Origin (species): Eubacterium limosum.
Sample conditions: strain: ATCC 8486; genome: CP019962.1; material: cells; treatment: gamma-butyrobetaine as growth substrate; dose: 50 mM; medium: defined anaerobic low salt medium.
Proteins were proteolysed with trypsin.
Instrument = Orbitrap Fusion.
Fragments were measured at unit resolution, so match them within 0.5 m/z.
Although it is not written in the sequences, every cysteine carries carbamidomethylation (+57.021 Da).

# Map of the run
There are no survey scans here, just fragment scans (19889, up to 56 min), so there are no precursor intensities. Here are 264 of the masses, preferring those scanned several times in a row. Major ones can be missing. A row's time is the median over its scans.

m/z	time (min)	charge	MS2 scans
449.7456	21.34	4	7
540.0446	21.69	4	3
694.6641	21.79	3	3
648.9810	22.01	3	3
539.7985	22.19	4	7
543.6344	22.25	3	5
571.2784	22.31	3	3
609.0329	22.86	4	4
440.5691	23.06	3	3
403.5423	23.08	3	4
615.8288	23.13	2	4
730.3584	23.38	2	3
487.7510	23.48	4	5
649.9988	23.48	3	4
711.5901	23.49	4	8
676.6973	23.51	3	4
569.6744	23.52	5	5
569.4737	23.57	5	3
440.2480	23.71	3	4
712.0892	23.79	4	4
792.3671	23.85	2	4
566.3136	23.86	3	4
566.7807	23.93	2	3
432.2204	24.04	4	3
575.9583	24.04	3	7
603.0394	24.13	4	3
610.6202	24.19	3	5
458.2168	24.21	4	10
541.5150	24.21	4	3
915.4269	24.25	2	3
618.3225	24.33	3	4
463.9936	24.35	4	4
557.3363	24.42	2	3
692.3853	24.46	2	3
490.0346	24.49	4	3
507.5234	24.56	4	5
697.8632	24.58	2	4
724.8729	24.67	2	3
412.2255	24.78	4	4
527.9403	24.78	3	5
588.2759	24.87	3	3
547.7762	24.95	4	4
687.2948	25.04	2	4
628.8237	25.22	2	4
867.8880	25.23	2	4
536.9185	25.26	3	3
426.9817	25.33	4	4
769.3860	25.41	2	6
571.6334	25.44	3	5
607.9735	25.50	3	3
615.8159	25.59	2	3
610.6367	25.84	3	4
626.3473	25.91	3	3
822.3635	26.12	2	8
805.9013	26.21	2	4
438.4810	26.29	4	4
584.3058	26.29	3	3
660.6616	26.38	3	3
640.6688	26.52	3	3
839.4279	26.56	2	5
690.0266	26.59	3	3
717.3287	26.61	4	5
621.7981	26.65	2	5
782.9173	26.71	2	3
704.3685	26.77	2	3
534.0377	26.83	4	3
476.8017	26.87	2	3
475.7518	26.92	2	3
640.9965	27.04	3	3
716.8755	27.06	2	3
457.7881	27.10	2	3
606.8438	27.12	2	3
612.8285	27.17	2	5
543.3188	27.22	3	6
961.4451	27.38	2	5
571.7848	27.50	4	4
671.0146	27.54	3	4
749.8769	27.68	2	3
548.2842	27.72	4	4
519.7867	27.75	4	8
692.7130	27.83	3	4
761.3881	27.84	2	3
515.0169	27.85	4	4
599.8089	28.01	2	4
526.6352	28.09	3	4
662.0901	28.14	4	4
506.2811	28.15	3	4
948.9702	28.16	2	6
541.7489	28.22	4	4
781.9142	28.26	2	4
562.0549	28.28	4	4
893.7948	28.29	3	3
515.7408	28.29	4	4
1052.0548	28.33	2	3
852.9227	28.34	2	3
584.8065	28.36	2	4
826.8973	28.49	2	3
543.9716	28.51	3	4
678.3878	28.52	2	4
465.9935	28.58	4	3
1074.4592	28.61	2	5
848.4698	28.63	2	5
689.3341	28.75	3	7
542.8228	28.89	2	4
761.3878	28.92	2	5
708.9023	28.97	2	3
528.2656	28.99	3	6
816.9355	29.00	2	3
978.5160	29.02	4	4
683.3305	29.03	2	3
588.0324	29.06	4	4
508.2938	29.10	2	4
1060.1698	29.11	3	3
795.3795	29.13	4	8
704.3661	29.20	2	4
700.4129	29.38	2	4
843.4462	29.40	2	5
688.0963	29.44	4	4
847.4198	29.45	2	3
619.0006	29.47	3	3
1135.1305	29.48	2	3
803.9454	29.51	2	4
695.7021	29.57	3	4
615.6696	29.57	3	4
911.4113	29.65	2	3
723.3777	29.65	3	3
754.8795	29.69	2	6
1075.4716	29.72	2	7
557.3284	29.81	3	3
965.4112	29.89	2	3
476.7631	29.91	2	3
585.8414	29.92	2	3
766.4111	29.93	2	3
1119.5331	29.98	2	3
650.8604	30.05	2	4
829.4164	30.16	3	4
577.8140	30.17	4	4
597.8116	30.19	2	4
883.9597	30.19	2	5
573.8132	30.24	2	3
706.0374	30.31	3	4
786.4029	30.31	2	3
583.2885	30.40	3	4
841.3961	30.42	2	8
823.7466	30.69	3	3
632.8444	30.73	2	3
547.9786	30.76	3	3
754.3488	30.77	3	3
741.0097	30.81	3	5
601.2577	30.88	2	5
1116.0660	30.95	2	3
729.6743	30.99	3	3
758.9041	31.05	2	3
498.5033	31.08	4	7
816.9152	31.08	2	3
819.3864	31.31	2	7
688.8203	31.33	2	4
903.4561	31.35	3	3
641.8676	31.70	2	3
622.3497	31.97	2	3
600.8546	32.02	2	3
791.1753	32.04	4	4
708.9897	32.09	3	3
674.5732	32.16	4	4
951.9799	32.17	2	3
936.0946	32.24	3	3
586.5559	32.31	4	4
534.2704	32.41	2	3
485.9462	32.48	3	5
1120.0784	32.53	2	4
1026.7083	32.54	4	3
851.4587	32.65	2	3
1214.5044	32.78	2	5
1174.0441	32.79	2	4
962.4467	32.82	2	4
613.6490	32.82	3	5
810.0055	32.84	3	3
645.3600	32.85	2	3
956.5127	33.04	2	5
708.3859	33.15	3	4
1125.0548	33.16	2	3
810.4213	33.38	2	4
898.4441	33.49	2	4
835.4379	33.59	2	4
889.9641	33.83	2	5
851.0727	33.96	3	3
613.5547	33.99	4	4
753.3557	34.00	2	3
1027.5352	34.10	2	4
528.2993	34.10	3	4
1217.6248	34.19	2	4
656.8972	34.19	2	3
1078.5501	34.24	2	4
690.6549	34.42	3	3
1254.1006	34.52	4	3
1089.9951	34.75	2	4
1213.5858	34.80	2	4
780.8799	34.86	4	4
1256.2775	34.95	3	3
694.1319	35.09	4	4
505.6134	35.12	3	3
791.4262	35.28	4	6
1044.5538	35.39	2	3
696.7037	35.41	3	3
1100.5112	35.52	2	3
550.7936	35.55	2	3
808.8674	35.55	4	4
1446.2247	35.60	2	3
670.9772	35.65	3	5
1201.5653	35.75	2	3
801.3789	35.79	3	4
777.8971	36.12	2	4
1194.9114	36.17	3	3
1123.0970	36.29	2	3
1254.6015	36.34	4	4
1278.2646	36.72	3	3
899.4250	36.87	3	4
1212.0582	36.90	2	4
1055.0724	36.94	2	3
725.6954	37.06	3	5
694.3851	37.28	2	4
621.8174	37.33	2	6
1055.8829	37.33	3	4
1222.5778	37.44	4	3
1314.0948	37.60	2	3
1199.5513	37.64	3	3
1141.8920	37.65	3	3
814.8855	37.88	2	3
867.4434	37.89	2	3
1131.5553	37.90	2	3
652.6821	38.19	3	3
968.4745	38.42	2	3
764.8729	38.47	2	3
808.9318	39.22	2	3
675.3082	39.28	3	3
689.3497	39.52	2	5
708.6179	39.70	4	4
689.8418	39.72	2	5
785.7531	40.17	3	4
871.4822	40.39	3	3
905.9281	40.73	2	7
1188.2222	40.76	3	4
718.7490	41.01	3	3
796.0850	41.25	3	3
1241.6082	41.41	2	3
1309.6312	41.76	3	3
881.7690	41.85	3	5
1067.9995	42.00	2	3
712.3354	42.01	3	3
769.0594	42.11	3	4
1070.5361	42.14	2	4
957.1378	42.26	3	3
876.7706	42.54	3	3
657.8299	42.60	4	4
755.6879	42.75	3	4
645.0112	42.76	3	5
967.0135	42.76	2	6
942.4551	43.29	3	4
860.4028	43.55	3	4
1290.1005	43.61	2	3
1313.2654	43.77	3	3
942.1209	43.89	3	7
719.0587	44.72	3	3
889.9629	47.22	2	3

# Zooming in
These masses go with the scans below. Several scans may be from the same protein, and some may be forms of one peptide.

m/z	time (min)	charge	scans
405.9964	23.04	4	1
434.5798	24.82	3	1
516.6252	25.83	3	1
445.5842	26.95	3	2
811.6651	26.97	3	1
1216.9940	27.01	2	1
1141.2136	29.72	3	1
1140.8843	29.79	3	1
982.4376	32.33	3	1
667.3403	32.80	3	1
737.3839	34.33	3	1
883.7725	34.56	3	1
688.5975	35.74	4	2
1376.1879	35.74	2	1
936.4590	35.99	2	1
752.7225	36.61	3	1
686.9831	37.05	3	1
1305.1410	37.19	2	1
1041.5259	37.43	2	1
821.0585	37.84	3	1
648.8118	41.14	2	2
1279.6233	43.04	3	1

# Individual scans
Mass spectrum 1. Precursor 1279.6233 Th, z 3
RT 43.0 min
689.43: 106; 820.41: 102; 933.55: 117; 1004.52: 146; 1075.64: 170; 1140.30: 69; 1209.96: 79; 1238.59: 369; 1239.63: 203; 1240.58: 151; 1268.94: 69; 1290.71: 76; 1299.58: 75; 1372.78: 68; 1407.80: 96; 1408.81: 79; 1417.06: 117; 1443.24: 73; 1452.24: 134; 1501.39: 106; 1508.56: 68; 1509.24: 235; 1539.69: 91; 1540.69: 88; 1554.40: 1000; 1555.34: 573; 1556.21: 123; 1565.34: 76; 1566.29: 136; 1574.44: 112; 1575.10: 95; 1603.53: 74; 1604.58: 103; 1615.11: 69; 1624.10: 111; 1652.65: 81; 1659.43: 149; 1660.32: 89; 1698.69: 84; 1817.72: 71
Peptide call: no reliable match

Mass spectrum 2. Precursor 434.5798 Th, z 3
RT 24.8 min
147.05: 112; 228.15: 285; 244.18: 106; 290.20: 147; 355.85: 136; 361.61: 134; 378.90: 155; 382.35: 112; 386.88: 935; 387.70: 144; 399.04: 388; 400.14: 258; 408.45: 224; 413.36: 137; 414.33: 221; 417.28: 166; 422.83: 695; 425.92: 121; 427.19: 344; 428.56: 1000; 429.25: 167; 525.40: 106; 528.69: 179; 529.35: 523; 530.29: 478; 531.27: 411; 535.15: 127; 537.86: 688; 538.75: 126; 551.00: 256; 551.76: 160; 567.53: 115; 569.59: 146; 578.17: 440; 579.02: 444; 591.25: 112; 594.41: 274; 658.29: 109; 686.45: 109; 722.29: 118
Peptide call: KVPGFDQVNAVK (99%)
Peak assignments: p-H2O³⁺ 428.56; b7²⁺ 386.88; y10²⁺ 537.86; b5 529.35; b11²⁺ 578.17; b8-H2O²⁺ 427.19; b2 228.15; b10²⁺ or y10-H2O²⁺ 528.69; b4 382.35; y1 147.05; y6 658.29

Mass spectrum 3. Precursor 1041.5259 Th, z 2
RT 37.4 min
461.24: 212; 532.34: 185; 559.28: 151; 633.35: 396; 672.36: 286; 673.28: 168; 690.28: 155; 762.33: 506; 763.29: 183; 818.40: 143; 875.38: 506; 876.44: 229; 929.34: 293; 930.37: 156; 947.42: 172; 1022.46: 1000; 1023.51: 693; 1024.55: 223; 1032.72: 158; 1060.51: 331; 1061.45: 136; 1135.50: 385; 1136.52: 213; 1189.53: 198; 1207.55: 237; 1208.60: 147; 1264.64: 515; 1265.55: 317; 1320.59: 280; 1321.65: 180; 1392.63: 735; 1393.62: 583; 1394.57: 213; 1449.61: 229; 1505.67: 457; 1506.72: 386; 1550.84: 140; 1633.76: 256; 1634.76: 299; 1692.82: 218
Peptide call: EGYVQIQEIFLETAANEK (99%)
Peak assignments: y9 1022.46; y12 1392.63; y9 M+1 1023.51; y12 M+1 1393.62; y11 1264.64; y7 762.33; y8 875.38; y13 1505.67; y6 633.35; y13 M+1 1506.72; y10 1135.50; b9 1060.51; y11 M+1 1265.55; y14 M+1 1634.76; b8-H2O 929.34; b6-H2O 672.36; b11 1320.59; y14 1633.76; b10 1207.55; y8 M+1 876.44; b12 1449.61; b15 1692.82; y10 M+1 1136.52; y4 461.24; b10-H2O 1189.53; y5 532.34; y7 M+1 763.29; b11 M+1 1321.65; b8 947.42; p-H2O²⁺ 1032.72; b6 690.28; b5-H2O or y10-H2O²⁺ 559.28; b10 M+1 1208.60; b7 818.40; b13 1550.84; b9 M+1 1061.45

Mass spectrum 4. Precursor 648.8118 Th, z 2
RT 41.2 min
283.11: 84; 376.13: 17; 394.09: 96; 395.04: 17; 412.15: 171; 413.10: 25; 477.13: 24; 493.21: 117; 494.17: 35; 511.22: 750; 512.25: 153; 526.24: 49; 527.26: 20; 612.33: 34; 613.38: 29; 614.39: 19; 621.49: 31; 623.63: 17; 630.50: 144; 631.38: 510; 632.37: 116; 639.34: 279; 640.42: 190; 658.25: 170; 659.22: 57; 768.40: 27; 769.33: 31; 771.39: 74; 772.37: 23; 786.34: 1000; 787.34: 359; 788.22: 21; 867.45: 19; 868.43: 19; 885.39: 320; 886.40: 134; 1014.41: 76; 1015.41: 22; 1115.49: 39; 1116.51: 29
Peptide call: SYFQLFVETY (99%)
Peak assignments: b6 786.34; y4 511.22; b6 M+1 787.34; b7 885.39; b5 639.34; y3 412.15; y5 658.25; y4 M+1 512.25; b7 M+1 886.40; y4-H2O 493.21; y3-H2O 394.09; y2 283.11; b8 1014.41; y6 771.39; y5 M+1 659.22; b4 526.24; b9 1115.49; b6-NH3 769.33; b9 M+1 1116.51; b6-H2O 768.40; y3 M+1 413.10; y6 M+1 772.37; b8 M+1 1015.41; b4 M+1 527.26; b7-H2O 867.45; y3-H2O M+1 395.04

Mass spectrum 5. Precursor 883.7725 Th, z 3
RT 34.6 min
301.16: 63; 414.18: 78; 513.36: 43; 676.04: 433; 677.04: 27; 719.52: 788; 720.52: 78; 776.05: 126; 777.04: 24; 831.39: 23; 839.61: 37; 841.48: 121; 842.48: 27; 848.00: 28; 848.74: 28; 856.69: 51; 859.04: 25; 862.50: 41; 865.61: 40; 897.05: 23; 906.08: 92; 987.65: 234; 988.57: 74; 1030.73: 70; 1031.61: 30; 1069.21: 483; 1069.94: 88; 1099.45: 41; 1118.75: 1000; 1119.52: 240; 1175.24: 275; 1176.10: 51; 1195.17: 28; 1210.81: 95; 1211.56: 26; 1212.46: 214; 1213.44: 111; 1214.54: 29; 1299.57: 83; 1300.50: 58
Peptide call: NDAIVYYEMLSPDSDLIQRPGPR (90%)
Peak assignments: y19²⁺ 1118.75; y13²⁺ 719.52; y18²⁺ 1069.21; y12²⁺ 676.04; y20²⁺ 1175.24; y17²⁺ 987.65; b10 1212.46; y14²⁺ 776.05; y15²⁺ 841.48; b10 M+1 1213.44; y21²⁺ 1210.81; y16²⁺ 906.08; b11 1299.57; b4 414.18; b3 301.16; b11 M+1 1300.50; b5 513.36; b9 1099.45; y16-H2O²⁺ 897.05

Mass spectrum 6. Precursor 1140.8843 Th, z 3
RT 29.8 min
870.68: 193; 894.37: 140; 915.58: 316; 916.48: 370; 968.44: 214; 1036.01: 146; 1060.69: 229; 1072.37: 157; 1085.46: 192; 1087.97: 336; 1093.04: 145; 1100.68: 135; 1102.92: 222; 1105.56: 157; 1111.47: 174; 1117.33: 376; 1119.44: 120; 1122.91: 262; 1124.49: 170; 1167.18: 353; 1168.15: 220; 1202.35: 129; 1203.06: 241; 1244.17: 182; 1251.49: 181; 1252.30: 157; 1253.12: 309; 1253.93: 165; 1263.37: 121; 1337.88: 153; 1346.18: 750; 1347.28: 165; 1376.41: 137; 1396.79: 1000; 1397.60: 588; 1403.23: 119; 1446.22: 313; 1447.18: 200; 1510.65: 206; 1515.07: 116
Peptide call: GGEASGAVTGETAYPVSVSDDLGNNVEIEKEPTK (90%)
Peak assignments: y26²⁺ 1396.79; y25²⁺ 1346.18; b11 916.48; y21²⁺ 1167.18; y27²⁺ 1446.22; y23²⁺ 1253.12; y22²⁺ 1203.06; y29²⁺ 1510.65; y20²⁺ 1085.46; b14 1251.49; y9 1072.37; b14 M+1 1252.30; y16²⁺ 894.37

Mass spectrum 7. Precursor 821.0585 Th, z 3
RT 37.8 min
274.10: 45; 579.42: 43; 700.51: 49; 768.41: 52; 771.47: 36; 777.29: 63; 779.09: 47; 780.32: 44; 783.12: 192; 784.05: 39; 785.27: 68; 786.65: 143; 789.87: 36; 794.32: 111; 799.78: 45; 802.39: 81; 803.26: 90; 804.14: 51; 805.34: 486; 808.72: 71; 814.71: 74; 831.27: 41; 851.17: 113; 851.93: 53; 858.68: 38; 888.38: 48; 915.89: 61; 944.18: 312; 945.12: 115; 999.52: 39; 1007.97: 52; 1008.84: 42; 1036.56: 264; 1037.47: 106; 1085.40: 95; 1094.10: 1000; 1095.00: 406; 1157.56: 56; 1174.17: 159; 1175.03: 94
Peptide call: unidentified

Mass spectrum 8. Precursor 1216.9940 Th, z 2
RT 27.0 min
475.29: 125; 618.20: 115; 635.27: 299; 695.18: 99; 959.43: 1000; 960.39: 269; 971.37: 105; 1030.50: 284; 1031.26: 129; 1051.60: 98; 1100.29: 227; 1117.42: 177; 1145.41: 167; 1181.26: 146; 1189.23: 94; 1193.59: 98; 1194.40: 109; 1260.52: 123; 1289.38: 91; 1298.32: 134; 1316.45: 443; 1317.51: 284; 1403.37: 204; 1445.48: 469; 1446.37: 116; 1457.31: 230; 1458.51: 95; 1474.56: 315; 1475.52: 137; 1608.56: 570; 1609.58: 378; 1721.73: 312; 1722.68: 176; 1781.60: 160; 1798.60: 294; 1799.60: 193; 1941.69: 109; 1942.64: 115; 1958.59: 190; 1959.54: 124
Peptide call: CGNCGYIYEGNDAPQVCPACK (99%)
Peak assignments: y8 959.43; y14 1608.56; y13 1445.48; y12 1316.45; y14 M+1 1609.58; b13 1474.56; y15 1721.73; y5 635.27; b16 1798.60; y9 1030.50; y12 M+1 1317.51; y8 M+1 960.39; b13-NH3 1457.31; b9-NH3 1100.29; b12 1403.37; b16 M+1 1799.60; b17 1958.59; b9 1117.42; y15 M+1 1722.68; y10 1145.41; b16-NH3 1781.60; b13 M+1 1475.52; y12-H2O 1298.32; y4 475.29; b17 M+1 1959.54; y13 M+1 1446.37; y17 M+1 1942.64; y5-NH3 618.20; y17 1941.69; b8-NH3 or y17²⁺ 971.37; b6-NH3 695.18; y18²⁺ 1051.60; b13-NH3 M+1 1458.51

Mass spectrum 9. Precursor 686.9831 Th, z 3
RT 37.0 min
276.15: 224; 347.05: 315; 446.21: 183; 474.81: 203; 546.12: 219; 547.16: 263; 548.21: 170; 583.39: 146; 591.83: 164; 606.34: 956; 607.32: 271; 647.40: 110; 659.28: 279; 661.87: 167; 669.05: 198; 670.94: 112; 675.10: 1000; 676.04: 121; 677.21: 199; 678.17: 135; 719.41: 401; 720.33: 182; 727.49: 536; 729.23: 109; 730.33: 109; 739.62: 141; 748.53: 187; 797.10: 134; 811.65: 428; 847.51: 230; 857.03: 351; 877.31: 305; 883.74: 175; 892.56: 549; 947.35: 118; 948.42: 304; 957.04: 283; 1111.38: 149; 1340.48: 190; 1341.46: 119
Peptide call: EGFDDIAESFTQICVAEK (99%)
Peak assignments: y5 606.34; b16²⁺ 892.56; b13²⁺ 727.49; y6 719.41; b15²⁺ 857.03; y3 347.05; b8 877.31; y8 948.42; b17²⁺ 957.04; b6-H2O 659.28; y5 M+1 607.32; b10-H2O²⁺ or b5-NH3 547.16; y7 847.51; y2 276.15; b5-H2O 546.12; y8²⁺ 474.81; b6 677.21; b12 1340.48; y13²⁺ 748.53; y4 446.21; y6 M+1 720.33; b12-H2O²⁺ 661.87; y10²⁺ 591.83; b10 1111.38; b12 M+1 1341.46; b12²⁺ 670.94; y11-H2O²⁺ 647.40; b7-H2O 730.33

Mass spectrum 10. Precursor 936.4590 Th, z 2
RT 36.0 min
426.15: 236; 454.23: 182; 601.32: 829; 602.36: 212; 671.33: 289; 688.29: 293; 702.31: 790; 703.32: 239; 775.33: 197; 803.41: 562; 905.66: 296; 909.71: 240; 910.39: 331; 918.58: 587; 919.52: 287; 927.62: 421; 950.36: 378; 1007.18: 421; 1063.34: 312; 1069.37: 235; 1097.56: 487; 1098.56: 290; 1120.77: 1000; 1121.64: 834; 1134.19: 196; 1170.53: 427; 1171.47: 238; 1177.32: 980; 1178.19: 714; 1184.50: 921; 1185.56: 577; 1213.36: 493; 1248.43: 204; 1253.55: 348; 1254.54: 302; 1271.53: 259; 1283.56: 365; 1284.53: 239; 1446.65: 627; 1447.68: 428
Peptide call: NPDVYVSFFTTPDEIK (99%)
Peak assignments: y10 1184.50; y5 601.32; y6 702.31; y12 1446.65; y10 M+1 1185.56; y7 803.41; y9 1097.56; y12 M+1 1447.68; b10 1170.53; p-H2O²⁺ 927.62; y8 950.36; y11 1283.56; b11-H2O 1253.55; b11-H2O M+1 1254.54; b6 688.29; y9 M+1 1098.56; b6-NH3 671.33; b11 1271.53; y11 M+1 1284.53; y6 M+1 703.32; b10 M+1 1171.47; b4 426.15; b9 1069.37; y5 M+1 602.36; b7 775.33

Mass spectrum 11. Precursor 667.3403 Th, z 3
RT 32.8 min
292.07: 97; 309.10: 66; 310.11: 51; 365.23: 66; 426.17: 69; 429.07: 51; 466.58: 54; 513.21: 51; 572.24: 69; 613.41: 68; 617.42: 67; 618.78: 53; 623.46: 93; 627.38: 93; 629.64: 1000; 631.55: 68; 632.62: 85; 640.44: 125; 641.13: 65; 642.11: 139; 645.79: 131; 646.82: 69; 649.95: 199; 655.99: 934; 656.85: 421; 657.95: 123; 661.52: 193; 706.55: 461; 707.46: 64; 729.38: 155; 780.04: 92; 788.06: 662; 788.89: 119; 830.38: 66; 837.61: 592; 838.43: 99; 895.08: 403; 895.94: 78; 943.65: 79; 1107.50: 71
Relative to scan 10, the neutral mass is about 128.10 Da heavier. The peaks in common include scan 10's b4. Moved by the same mass: that scan's y5 to 729.38 (y6 here), y6 to 830.38 (y7 here).
Peptide call: NPDVYVSFFTTPDEIKK (99%)
Peak assignments: y16³⁺ 629.64; y13²⁺ 788.06; y14²⁺ 837.61; y12²⁺ 706.55; y15²⁺ 895.08; p-H2O³⁺ 661.52; y6 729.38; y16-H2O³⁺ 623.46; b11-H2O²⁺ 627.38; y5 632.62; y16²⁺ 943.65; b5-NH3 572.24; b4 426.17; y10²⁺ 613.41; b3-H2O 309.10; y6²⁺ 365.23; y7 830.38; y8²⁺ 466.58

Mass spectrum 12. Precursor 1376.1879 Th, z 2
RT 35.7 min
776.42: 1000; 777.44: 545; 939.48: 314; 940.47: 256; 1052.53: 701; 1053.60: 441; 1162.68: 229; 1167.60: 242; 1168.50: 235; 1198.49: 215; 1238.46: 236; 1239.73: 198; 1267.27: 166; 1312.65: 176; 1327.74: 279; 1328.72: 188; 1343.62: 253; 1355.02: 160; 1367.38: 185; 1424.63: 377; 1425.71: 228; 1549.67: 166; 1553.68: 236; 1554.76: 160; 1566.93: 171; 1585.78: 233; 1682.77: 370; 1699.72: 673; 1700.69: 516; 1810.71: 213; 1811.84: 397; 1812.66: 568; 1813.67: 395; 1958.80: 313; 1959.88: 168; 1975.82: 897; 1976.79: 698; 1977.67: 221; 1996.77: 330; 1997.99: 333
Peptide call: SNLLNAAAGEKEEWADLYPAFAATAK (90%)
Peak assignments: y8 776.42; b18 1975.82; y10 1052.53; b18 M+1 1976.79; b16 1699.72; b17 1812.66; y8 M+1 777.44; b16 M+1 1700.69; y10 M+1 1053.60; b17 M+1 1813.67; y13 1424.63; y15 1682.77; y18 1996.77; y9 939.48; b18-NH3 1958.80; b13 1327.74; y11 1167.60; y14 1553.68; y12 1238.46; y22²⁺ 1162.68; y13 M+1 1425.71; b12 1198.49; y16 1810.71; b13 M+1 1328.72; p-H2O²⁺ 1367.38; b18-NH3 M+1 1959.88; y14 M+1 1554.76

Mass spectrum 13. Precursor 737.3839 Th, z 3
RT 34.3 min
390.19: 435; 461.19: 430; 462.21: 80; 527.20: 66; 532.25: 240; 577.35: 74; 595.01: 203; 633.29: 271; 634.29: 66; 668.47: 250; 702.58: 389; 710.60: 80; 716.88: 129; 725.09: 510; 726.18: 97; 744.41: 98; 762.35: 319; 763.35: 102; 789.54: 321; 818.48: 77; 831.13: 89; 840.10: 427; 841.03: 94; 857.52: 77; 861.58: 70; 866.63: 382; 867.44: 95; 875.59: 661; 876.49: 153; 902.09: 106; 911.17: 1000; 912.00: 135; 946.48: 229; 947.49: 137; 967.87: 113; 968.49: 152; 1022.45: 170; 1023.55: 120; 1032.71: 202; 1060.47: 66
Relative to scan 3, the neutral mass is about 128.09 Da heavier. The peaks in common include that scan's y4, y5, y6, y7 and y9. Moved by the same mass: that scan's b6 to 818.48 (b7 here), b7 to 946.48 (b8 here).
Peptide call: KEGYVQIQEIFLETAANEK (99%)
Peak assignments: b16²⁺ 911.17; b15²⁺ 875.59; b12²⁺ 725.09; y3 390.19; y4 461.19; b14²⁺ 840.10; b15-H2O²⁺ or y15²⁺ 866.63; b13²⁺ 789.54; y7 762.35; y6 633.29; b11²⁺ 668.47; y5 532.25; b8 946.48; b10²⁺ 595.01; b18²⁺ or y18-H2O²⁺ 1032.71; y9 1022.45; b8 M+1 947.49; y9 M+1 1023.55; b17²⁺ or y17-H2O²⁺ 967.87; b16-H2O²⁺ 902.09; y7 M+1 763.35; y13-H2O²⁺ or y7-H2O 744.41; b14-H2O²⁺ 831.13; y4 M+1 462.21; y8-H2O 857.52; b7 818.48; b5 577.35; y6 M+1 634.29

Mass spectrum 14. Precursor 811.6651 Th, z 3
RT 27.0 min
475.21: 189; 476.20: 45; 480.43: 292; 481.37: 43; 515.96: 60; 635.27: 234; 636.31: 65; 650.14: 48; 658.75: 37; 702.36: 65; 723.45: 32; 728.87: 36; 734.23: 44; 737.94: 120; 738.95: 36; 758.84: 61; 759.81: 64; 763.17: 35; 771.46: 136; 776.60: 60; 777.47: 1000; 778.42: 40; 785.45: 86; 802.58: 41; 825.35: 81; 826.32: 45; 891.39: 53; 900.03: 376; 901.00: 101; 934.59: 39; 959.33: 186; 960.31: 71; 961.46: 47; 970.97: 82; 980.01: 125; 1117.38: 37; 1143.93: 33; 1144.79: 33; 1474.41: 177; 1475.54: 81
Same neutral mass as scan 8, at another charge and at about the same time. The peaks in common include that scan's b9, b13, y4, y5 and y8.
Peptide call: CGNCGYIYEGNDAPQVCPACK (90%)
Peak assignments: b14-H2O²⁺ 777.47; b16²⁺ 900.03; y8²⁺ 480.43; y5 635.27; y4 475.21; y8 959.33; b13 1474.41; b17²⁺ 980.01; b13²⁺ 737.94; b17-H2O²⁺ 970.97; b13 M+1 1475.54; b7 825.35; y8 M+1 960.31; y5 M+1 636.31; b12²⁺ 702.36; y9²⁺ 515.96; b7 M+1 826.32; y4 M+1 476.20; y6 734.23; b9 1117.38; y12²⁺ 658.75; b13-H2O²⁺ 728.87; b20²⁺ 1143.93; y13²⁺ 723.45

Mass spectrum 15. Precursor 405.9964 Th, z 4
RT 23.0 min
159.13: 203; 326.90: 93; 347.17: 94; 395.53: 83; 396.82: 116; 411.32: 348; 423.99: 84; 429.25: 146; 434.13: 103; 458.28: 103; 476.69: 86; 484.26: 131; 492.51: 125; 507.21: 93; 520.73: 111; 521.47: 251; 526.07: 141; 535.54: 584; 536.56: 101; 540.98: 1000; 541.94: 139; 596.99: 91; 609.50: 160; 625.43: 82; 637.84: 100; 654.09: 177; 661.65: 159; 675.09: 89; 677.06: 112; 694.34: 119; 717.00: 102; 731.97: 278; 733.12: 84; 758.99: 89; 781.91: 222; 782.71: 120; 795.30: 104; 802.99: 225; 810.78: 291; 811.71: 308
Peptide call: not identified

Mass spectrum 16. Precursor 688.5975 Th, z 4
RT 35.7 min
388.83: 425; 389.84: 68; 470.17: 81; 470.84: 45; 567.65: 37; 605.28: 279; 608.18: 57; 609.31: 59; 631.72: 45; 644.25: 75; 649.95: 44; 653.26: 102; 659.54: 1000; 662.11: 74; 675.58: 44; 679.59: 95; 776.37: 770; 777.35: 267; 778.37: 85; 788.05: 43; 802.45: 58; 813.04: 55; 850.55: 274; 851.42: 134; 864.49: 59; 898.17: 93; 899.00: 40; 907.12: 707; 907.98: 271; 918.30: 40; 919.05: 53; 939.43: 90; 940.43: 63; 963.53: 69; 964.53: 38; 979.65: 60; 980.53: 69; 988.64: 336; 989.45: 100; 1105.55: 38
Peptide call: SNLLNAAAGEKEEWADLYPAFAATAK (90%)
Peak assignments: y8 776.37; b17²⁺ 907.12; y8²⁺ 388.83; b18²⁺ 988.64; b16²⁺ 850.55; y7 679.59; b17-H2O²⁺ 898.17; y9 939.43; y9²⁺ 470.17; y9 M+1 940.43; y6 608.18; y21²⁺ 1105.55

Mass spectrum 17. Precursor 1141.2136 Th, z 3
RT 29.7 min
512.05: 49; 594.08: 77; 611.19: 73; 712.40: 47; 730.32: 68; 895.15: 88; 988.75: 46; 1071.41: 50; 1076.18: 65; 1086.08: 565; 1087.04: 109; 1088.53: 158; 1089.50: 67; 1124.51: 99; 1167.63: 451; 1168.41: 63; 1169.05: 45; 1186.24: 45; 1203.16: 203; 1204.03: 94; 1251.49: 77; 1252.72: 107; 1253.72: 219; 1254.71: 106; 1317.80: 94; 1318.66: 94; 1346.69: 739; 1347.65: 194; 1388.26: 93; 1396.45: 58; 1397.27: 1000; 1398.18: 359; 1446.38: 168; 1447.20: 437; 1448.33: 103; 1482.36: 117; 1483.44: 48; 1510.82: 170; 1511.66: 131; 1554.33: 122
Peptide call: GGEASGAVTGETAYPVSVSDDLGN[Deamidated]NVEIEKEPTK (45%) or GGEASGAVTGETAYPVSVSDDLGNN[Deamidated]VEIEKEPTK (35%) or another sequence or form (20%)
Peak assignments, taking the likeliest candidate: y26²⁺ 1397.27; y25²⁺ 1346.69; y20²⁺ 1086.08; y21²⁺ 1167.63; y27²⁺ 1447.20; y23²⁺ 1253.72; y22²⁺ 1203.16; y29²⁺ 1510.82; b13 1088.53; y30²⁺ 1554.33; y28²⁺ 1482.36; y26-H2O²⁺ 1388.26; y16²⁺ 895.15; y10²⁺ 594.08; b14 1251.49; b8-H2O 611.19; b9 730.32; b13 M+1 1089.50; b9-H2O 712.40

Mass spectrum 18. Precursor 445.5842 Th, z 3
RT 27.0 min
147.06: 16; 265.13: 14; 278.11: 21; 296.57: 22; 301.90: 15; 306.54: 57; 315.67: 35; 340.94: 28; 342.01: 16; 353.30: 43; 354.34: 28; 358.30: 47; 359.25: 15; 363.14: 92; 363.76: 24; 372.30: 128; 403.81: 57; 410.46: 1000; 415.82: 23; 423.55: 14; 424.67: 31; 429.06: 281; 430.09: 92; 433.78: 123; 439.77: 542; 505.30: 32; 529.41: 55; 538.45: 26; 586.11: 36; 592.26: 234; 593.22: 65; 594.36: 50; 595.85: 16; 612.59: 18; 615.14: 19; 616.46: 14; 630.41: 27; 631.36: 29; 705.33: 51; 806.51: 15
Peptide call: LKGTETLSNLMK (99%)
Peak assignments: p-H2O³⁺ 439.77; y5 592.26; b7²⁺ or a4 372.30; b7-H2O²⁺ 363.14; y5 M+1 593.22; y7²⁺ 403.81; y6 705.33; y6²⁺ 353.30; b6²⁺ 315.67; y4 505.30; b6 630.41; b8²⁺ 415.82; y2 278.11; y7 806.51

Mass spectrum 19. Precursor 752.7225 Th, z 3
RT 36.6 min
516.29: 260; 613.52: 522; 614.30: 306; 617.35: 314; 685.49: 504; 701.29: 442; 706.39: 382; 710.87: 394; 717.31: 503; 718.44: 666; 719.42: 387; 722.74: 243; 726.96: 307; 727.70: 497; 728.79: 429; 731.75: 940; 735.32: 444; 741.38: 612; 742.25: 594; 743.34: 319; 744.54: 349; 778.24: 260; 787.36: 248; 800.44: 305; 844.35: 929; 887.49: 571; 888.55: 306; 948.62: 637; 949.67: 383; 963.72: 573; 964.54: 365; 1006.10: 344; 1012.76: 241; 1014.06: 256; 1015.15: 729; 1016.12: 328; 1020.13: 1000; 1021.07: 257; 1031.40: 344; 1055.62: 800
Peptide call: NIASDAGTDWPQLSVEQIIAK (90%)
Peak assignments: b19²⁺ 1020.13; b20²⁺ 1055.62; y19²⁺ 1015.15; b18²⁺ 963.72; y8 887.49; y11²⁺ 613.52; b13²⁺ 685.49; y6 701.29; y12²⁺ 706.39; b10 1031.40; y8 M+1 888.55; y7 800.44; b15²⁺ 778.24; b10²⁺ 516.29

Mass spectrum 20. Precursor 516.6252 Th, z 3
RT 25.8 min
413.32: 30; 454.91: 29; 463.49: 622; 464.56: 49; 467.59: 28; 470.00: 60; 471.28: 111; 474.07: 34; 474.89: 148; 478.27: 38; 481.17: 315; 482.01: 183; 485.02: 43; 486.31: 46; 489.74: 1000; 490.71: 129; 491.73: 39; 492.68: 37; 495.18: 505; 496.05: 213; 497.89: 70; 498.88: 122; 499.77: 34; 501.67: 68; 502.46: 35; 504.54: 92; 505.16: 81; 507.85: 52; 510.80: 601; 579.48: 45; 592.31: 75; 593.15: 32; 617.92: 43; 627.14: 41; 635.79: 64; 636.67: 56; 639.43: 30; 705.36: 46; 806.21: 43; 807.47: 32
Against scan 18, the neutral mass is about 213.12 Da heavier. The peaks in common include scan 18's y4, y5 and y6.
Peptide call: GRLKGTETLSNLMK (99%)
Peak assignments: p-H2O³⁺ 510.80; b5-NH3 495.18; b5-NH3 M+1 496.05; y4 505.16; y5 592.31; y6 705.36; y5 M+1 593.15

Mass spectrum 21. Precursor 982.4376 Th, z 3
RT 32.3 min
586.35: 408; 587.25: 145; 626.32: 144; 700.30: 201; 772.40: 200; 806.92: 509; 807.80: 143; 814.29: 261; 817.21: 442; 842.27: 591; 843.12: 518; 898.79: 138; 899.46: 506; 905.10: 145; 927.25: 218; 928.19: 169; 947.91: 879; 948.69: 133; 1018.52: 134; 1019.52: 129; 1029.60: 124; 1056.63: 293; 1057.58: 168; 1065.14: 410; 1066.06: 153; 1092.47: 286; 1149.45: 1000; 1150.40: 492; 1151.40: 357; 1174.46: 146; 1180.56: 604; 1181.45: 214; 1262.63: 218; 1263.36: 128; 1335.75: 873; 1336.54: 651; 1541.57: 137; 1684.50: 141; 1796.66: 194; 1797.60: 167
Peptide call: TDYCNYPEEAAQVAAIGDYNNPNVEK (90%)
Peak assignments: y10 1149.45; b24²⁺ 1335.75; b21²⁺ 1180.56; b15²⁺ 842.27; b14²⁺ 806.92; y10 M+1 1150.40; b6 817.21; y20²⁺ 1065.14; y5 586.35; y9 1092.47; y7 814.29; y11 1262.63; b17²⁺ 927.25; y6 700.30; b16 1796.66; b16 M+1 1797.60; y5 M+1 587.25; b16²⁺ 898.79; b13 1541.57

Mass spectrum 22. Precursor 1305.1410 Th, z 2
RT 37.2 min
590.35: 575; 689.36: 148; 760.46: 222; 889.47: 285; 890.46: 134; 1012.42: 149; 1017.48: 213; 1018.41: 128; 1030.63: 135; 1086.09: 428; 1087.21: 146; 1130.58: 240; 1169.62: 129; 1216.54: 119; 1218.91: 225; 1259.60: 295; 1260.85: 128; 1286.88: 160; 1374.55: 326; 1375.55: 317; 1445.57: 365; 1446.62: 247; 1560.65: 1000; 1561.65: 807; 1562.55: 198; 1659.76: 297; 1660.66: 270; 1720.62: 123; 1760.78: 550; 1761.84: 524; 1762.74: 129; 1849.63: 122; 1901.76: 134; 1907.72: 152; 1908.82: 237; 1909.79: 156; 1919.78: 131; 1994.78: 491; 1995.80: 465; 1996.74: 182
Peptide call: unassigned

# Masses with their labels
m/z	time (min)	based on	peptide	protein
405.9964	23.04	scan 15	not assigned	-
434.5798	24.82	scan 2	KVPGFDQVNAVK	ABC transporter substrate-binding protein (A0AAC9QUW3)
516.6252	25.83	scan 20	GRLKGTETLSNLMK	Rubrerythrin family protein (A0AAC9QQV6)
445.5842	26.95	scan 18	LKGTETLSNLMK	Rubrerythrin family protein (A0AAC9QQV6)
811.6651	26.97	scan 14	CGNCGYIYEGNDAPQVCPACK	Rubrerythrin family protein (A0AAC9QQV6)
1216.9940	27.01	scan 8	CGNCGYIYEGNDAPQVCPACK	Rubrerythrin family protein (A0AAC9QQV6)
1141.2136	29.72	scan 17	GGEASGAVTGETAYPVSVSDDLGN[Deamidated]NVEIEKEPTK (only a guess)	ABC transporter substrate-binding protein (A0AAC9QUW3), if the peptide is right
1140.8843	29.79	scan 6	GGEASGAVTGETAYPVSVSDDLGNNVEIEKEPTK	ABC transporter substrate-binding protein (A0AAC9QUW3)
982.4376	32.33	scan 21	TDYCNYPEEAAQVAAIGDYNNPNVEK	ABC transporter substrate-binding protein (A0AAC9QUW3)
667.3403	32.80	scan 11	NPDVYVSFFTTPDEIKK	ABC transporter substrate-binding protein (A0AAC9QUW3)
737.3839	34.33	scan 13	KEGYVQIQEIFLETAANEK	Rubrerythrin family protein (A0AAC9QQV6)
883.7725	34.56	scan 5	NDAIVYYEMLSPDSDLIQRPGPR	ABC transporter substrate-binding protein (A0AAC9QUW3)
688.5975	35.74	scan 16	SNLLNAAAGEKEEWADLYPAFAATAK	Rubrerythrin family protein (A0AAC9QQV6)
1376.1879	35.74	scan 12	SNLLNAAAGEKEEWADLYPAFAATAK	Rubrerythrin family protein (A0AAC9QQV6)
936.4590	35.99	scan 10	NPDVYVSFFTTPDEIK	ABC transporter substrate-binding protein (A0AAC9QUW3)
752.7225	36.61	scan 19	NIASDAGTDWPQLSVEQIIAK	ABC transporter substrate-binding protein (A0AAC9QUW3)
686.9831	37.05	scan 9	EGFDDIAESFTQICVAEK	Rubrerythrin family protein (A0AAC9QQV6)
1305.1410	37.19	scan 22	not assigned	-
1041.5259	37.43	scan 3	EGYVQIQEIFLETAANEK	Rubrerythrin family protein (A0AAC9QQV6)
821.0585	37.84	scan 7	not assigned	-
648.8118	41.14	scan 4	SYFQLFVETY	Rubrerythrin family protein (A0AAC9QQV6)
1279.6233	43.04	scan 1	not assigned	-

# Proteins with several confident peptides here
- Scans 2, 5, 6, 10, 11, 19 and 21: 7 peptides of ABC transporter substrate-binding protein (B2M23_11460, A0AAC9QUW3). These scans cover residues 32-65, 90-115 and 227-298 of its 316 residues. Scan 17 may belong here too.
- Scans 3, 4, 8, 9, 12, 13, 14, 16, 18 and 20: 8 peptides of Rubrerythrin family protein (B2M23_00375, A0AAC9QQV6). These scans cover residues 2-15, 36-54, 91-116, 118-135, 164-184 and 188-197 of its 197 residues.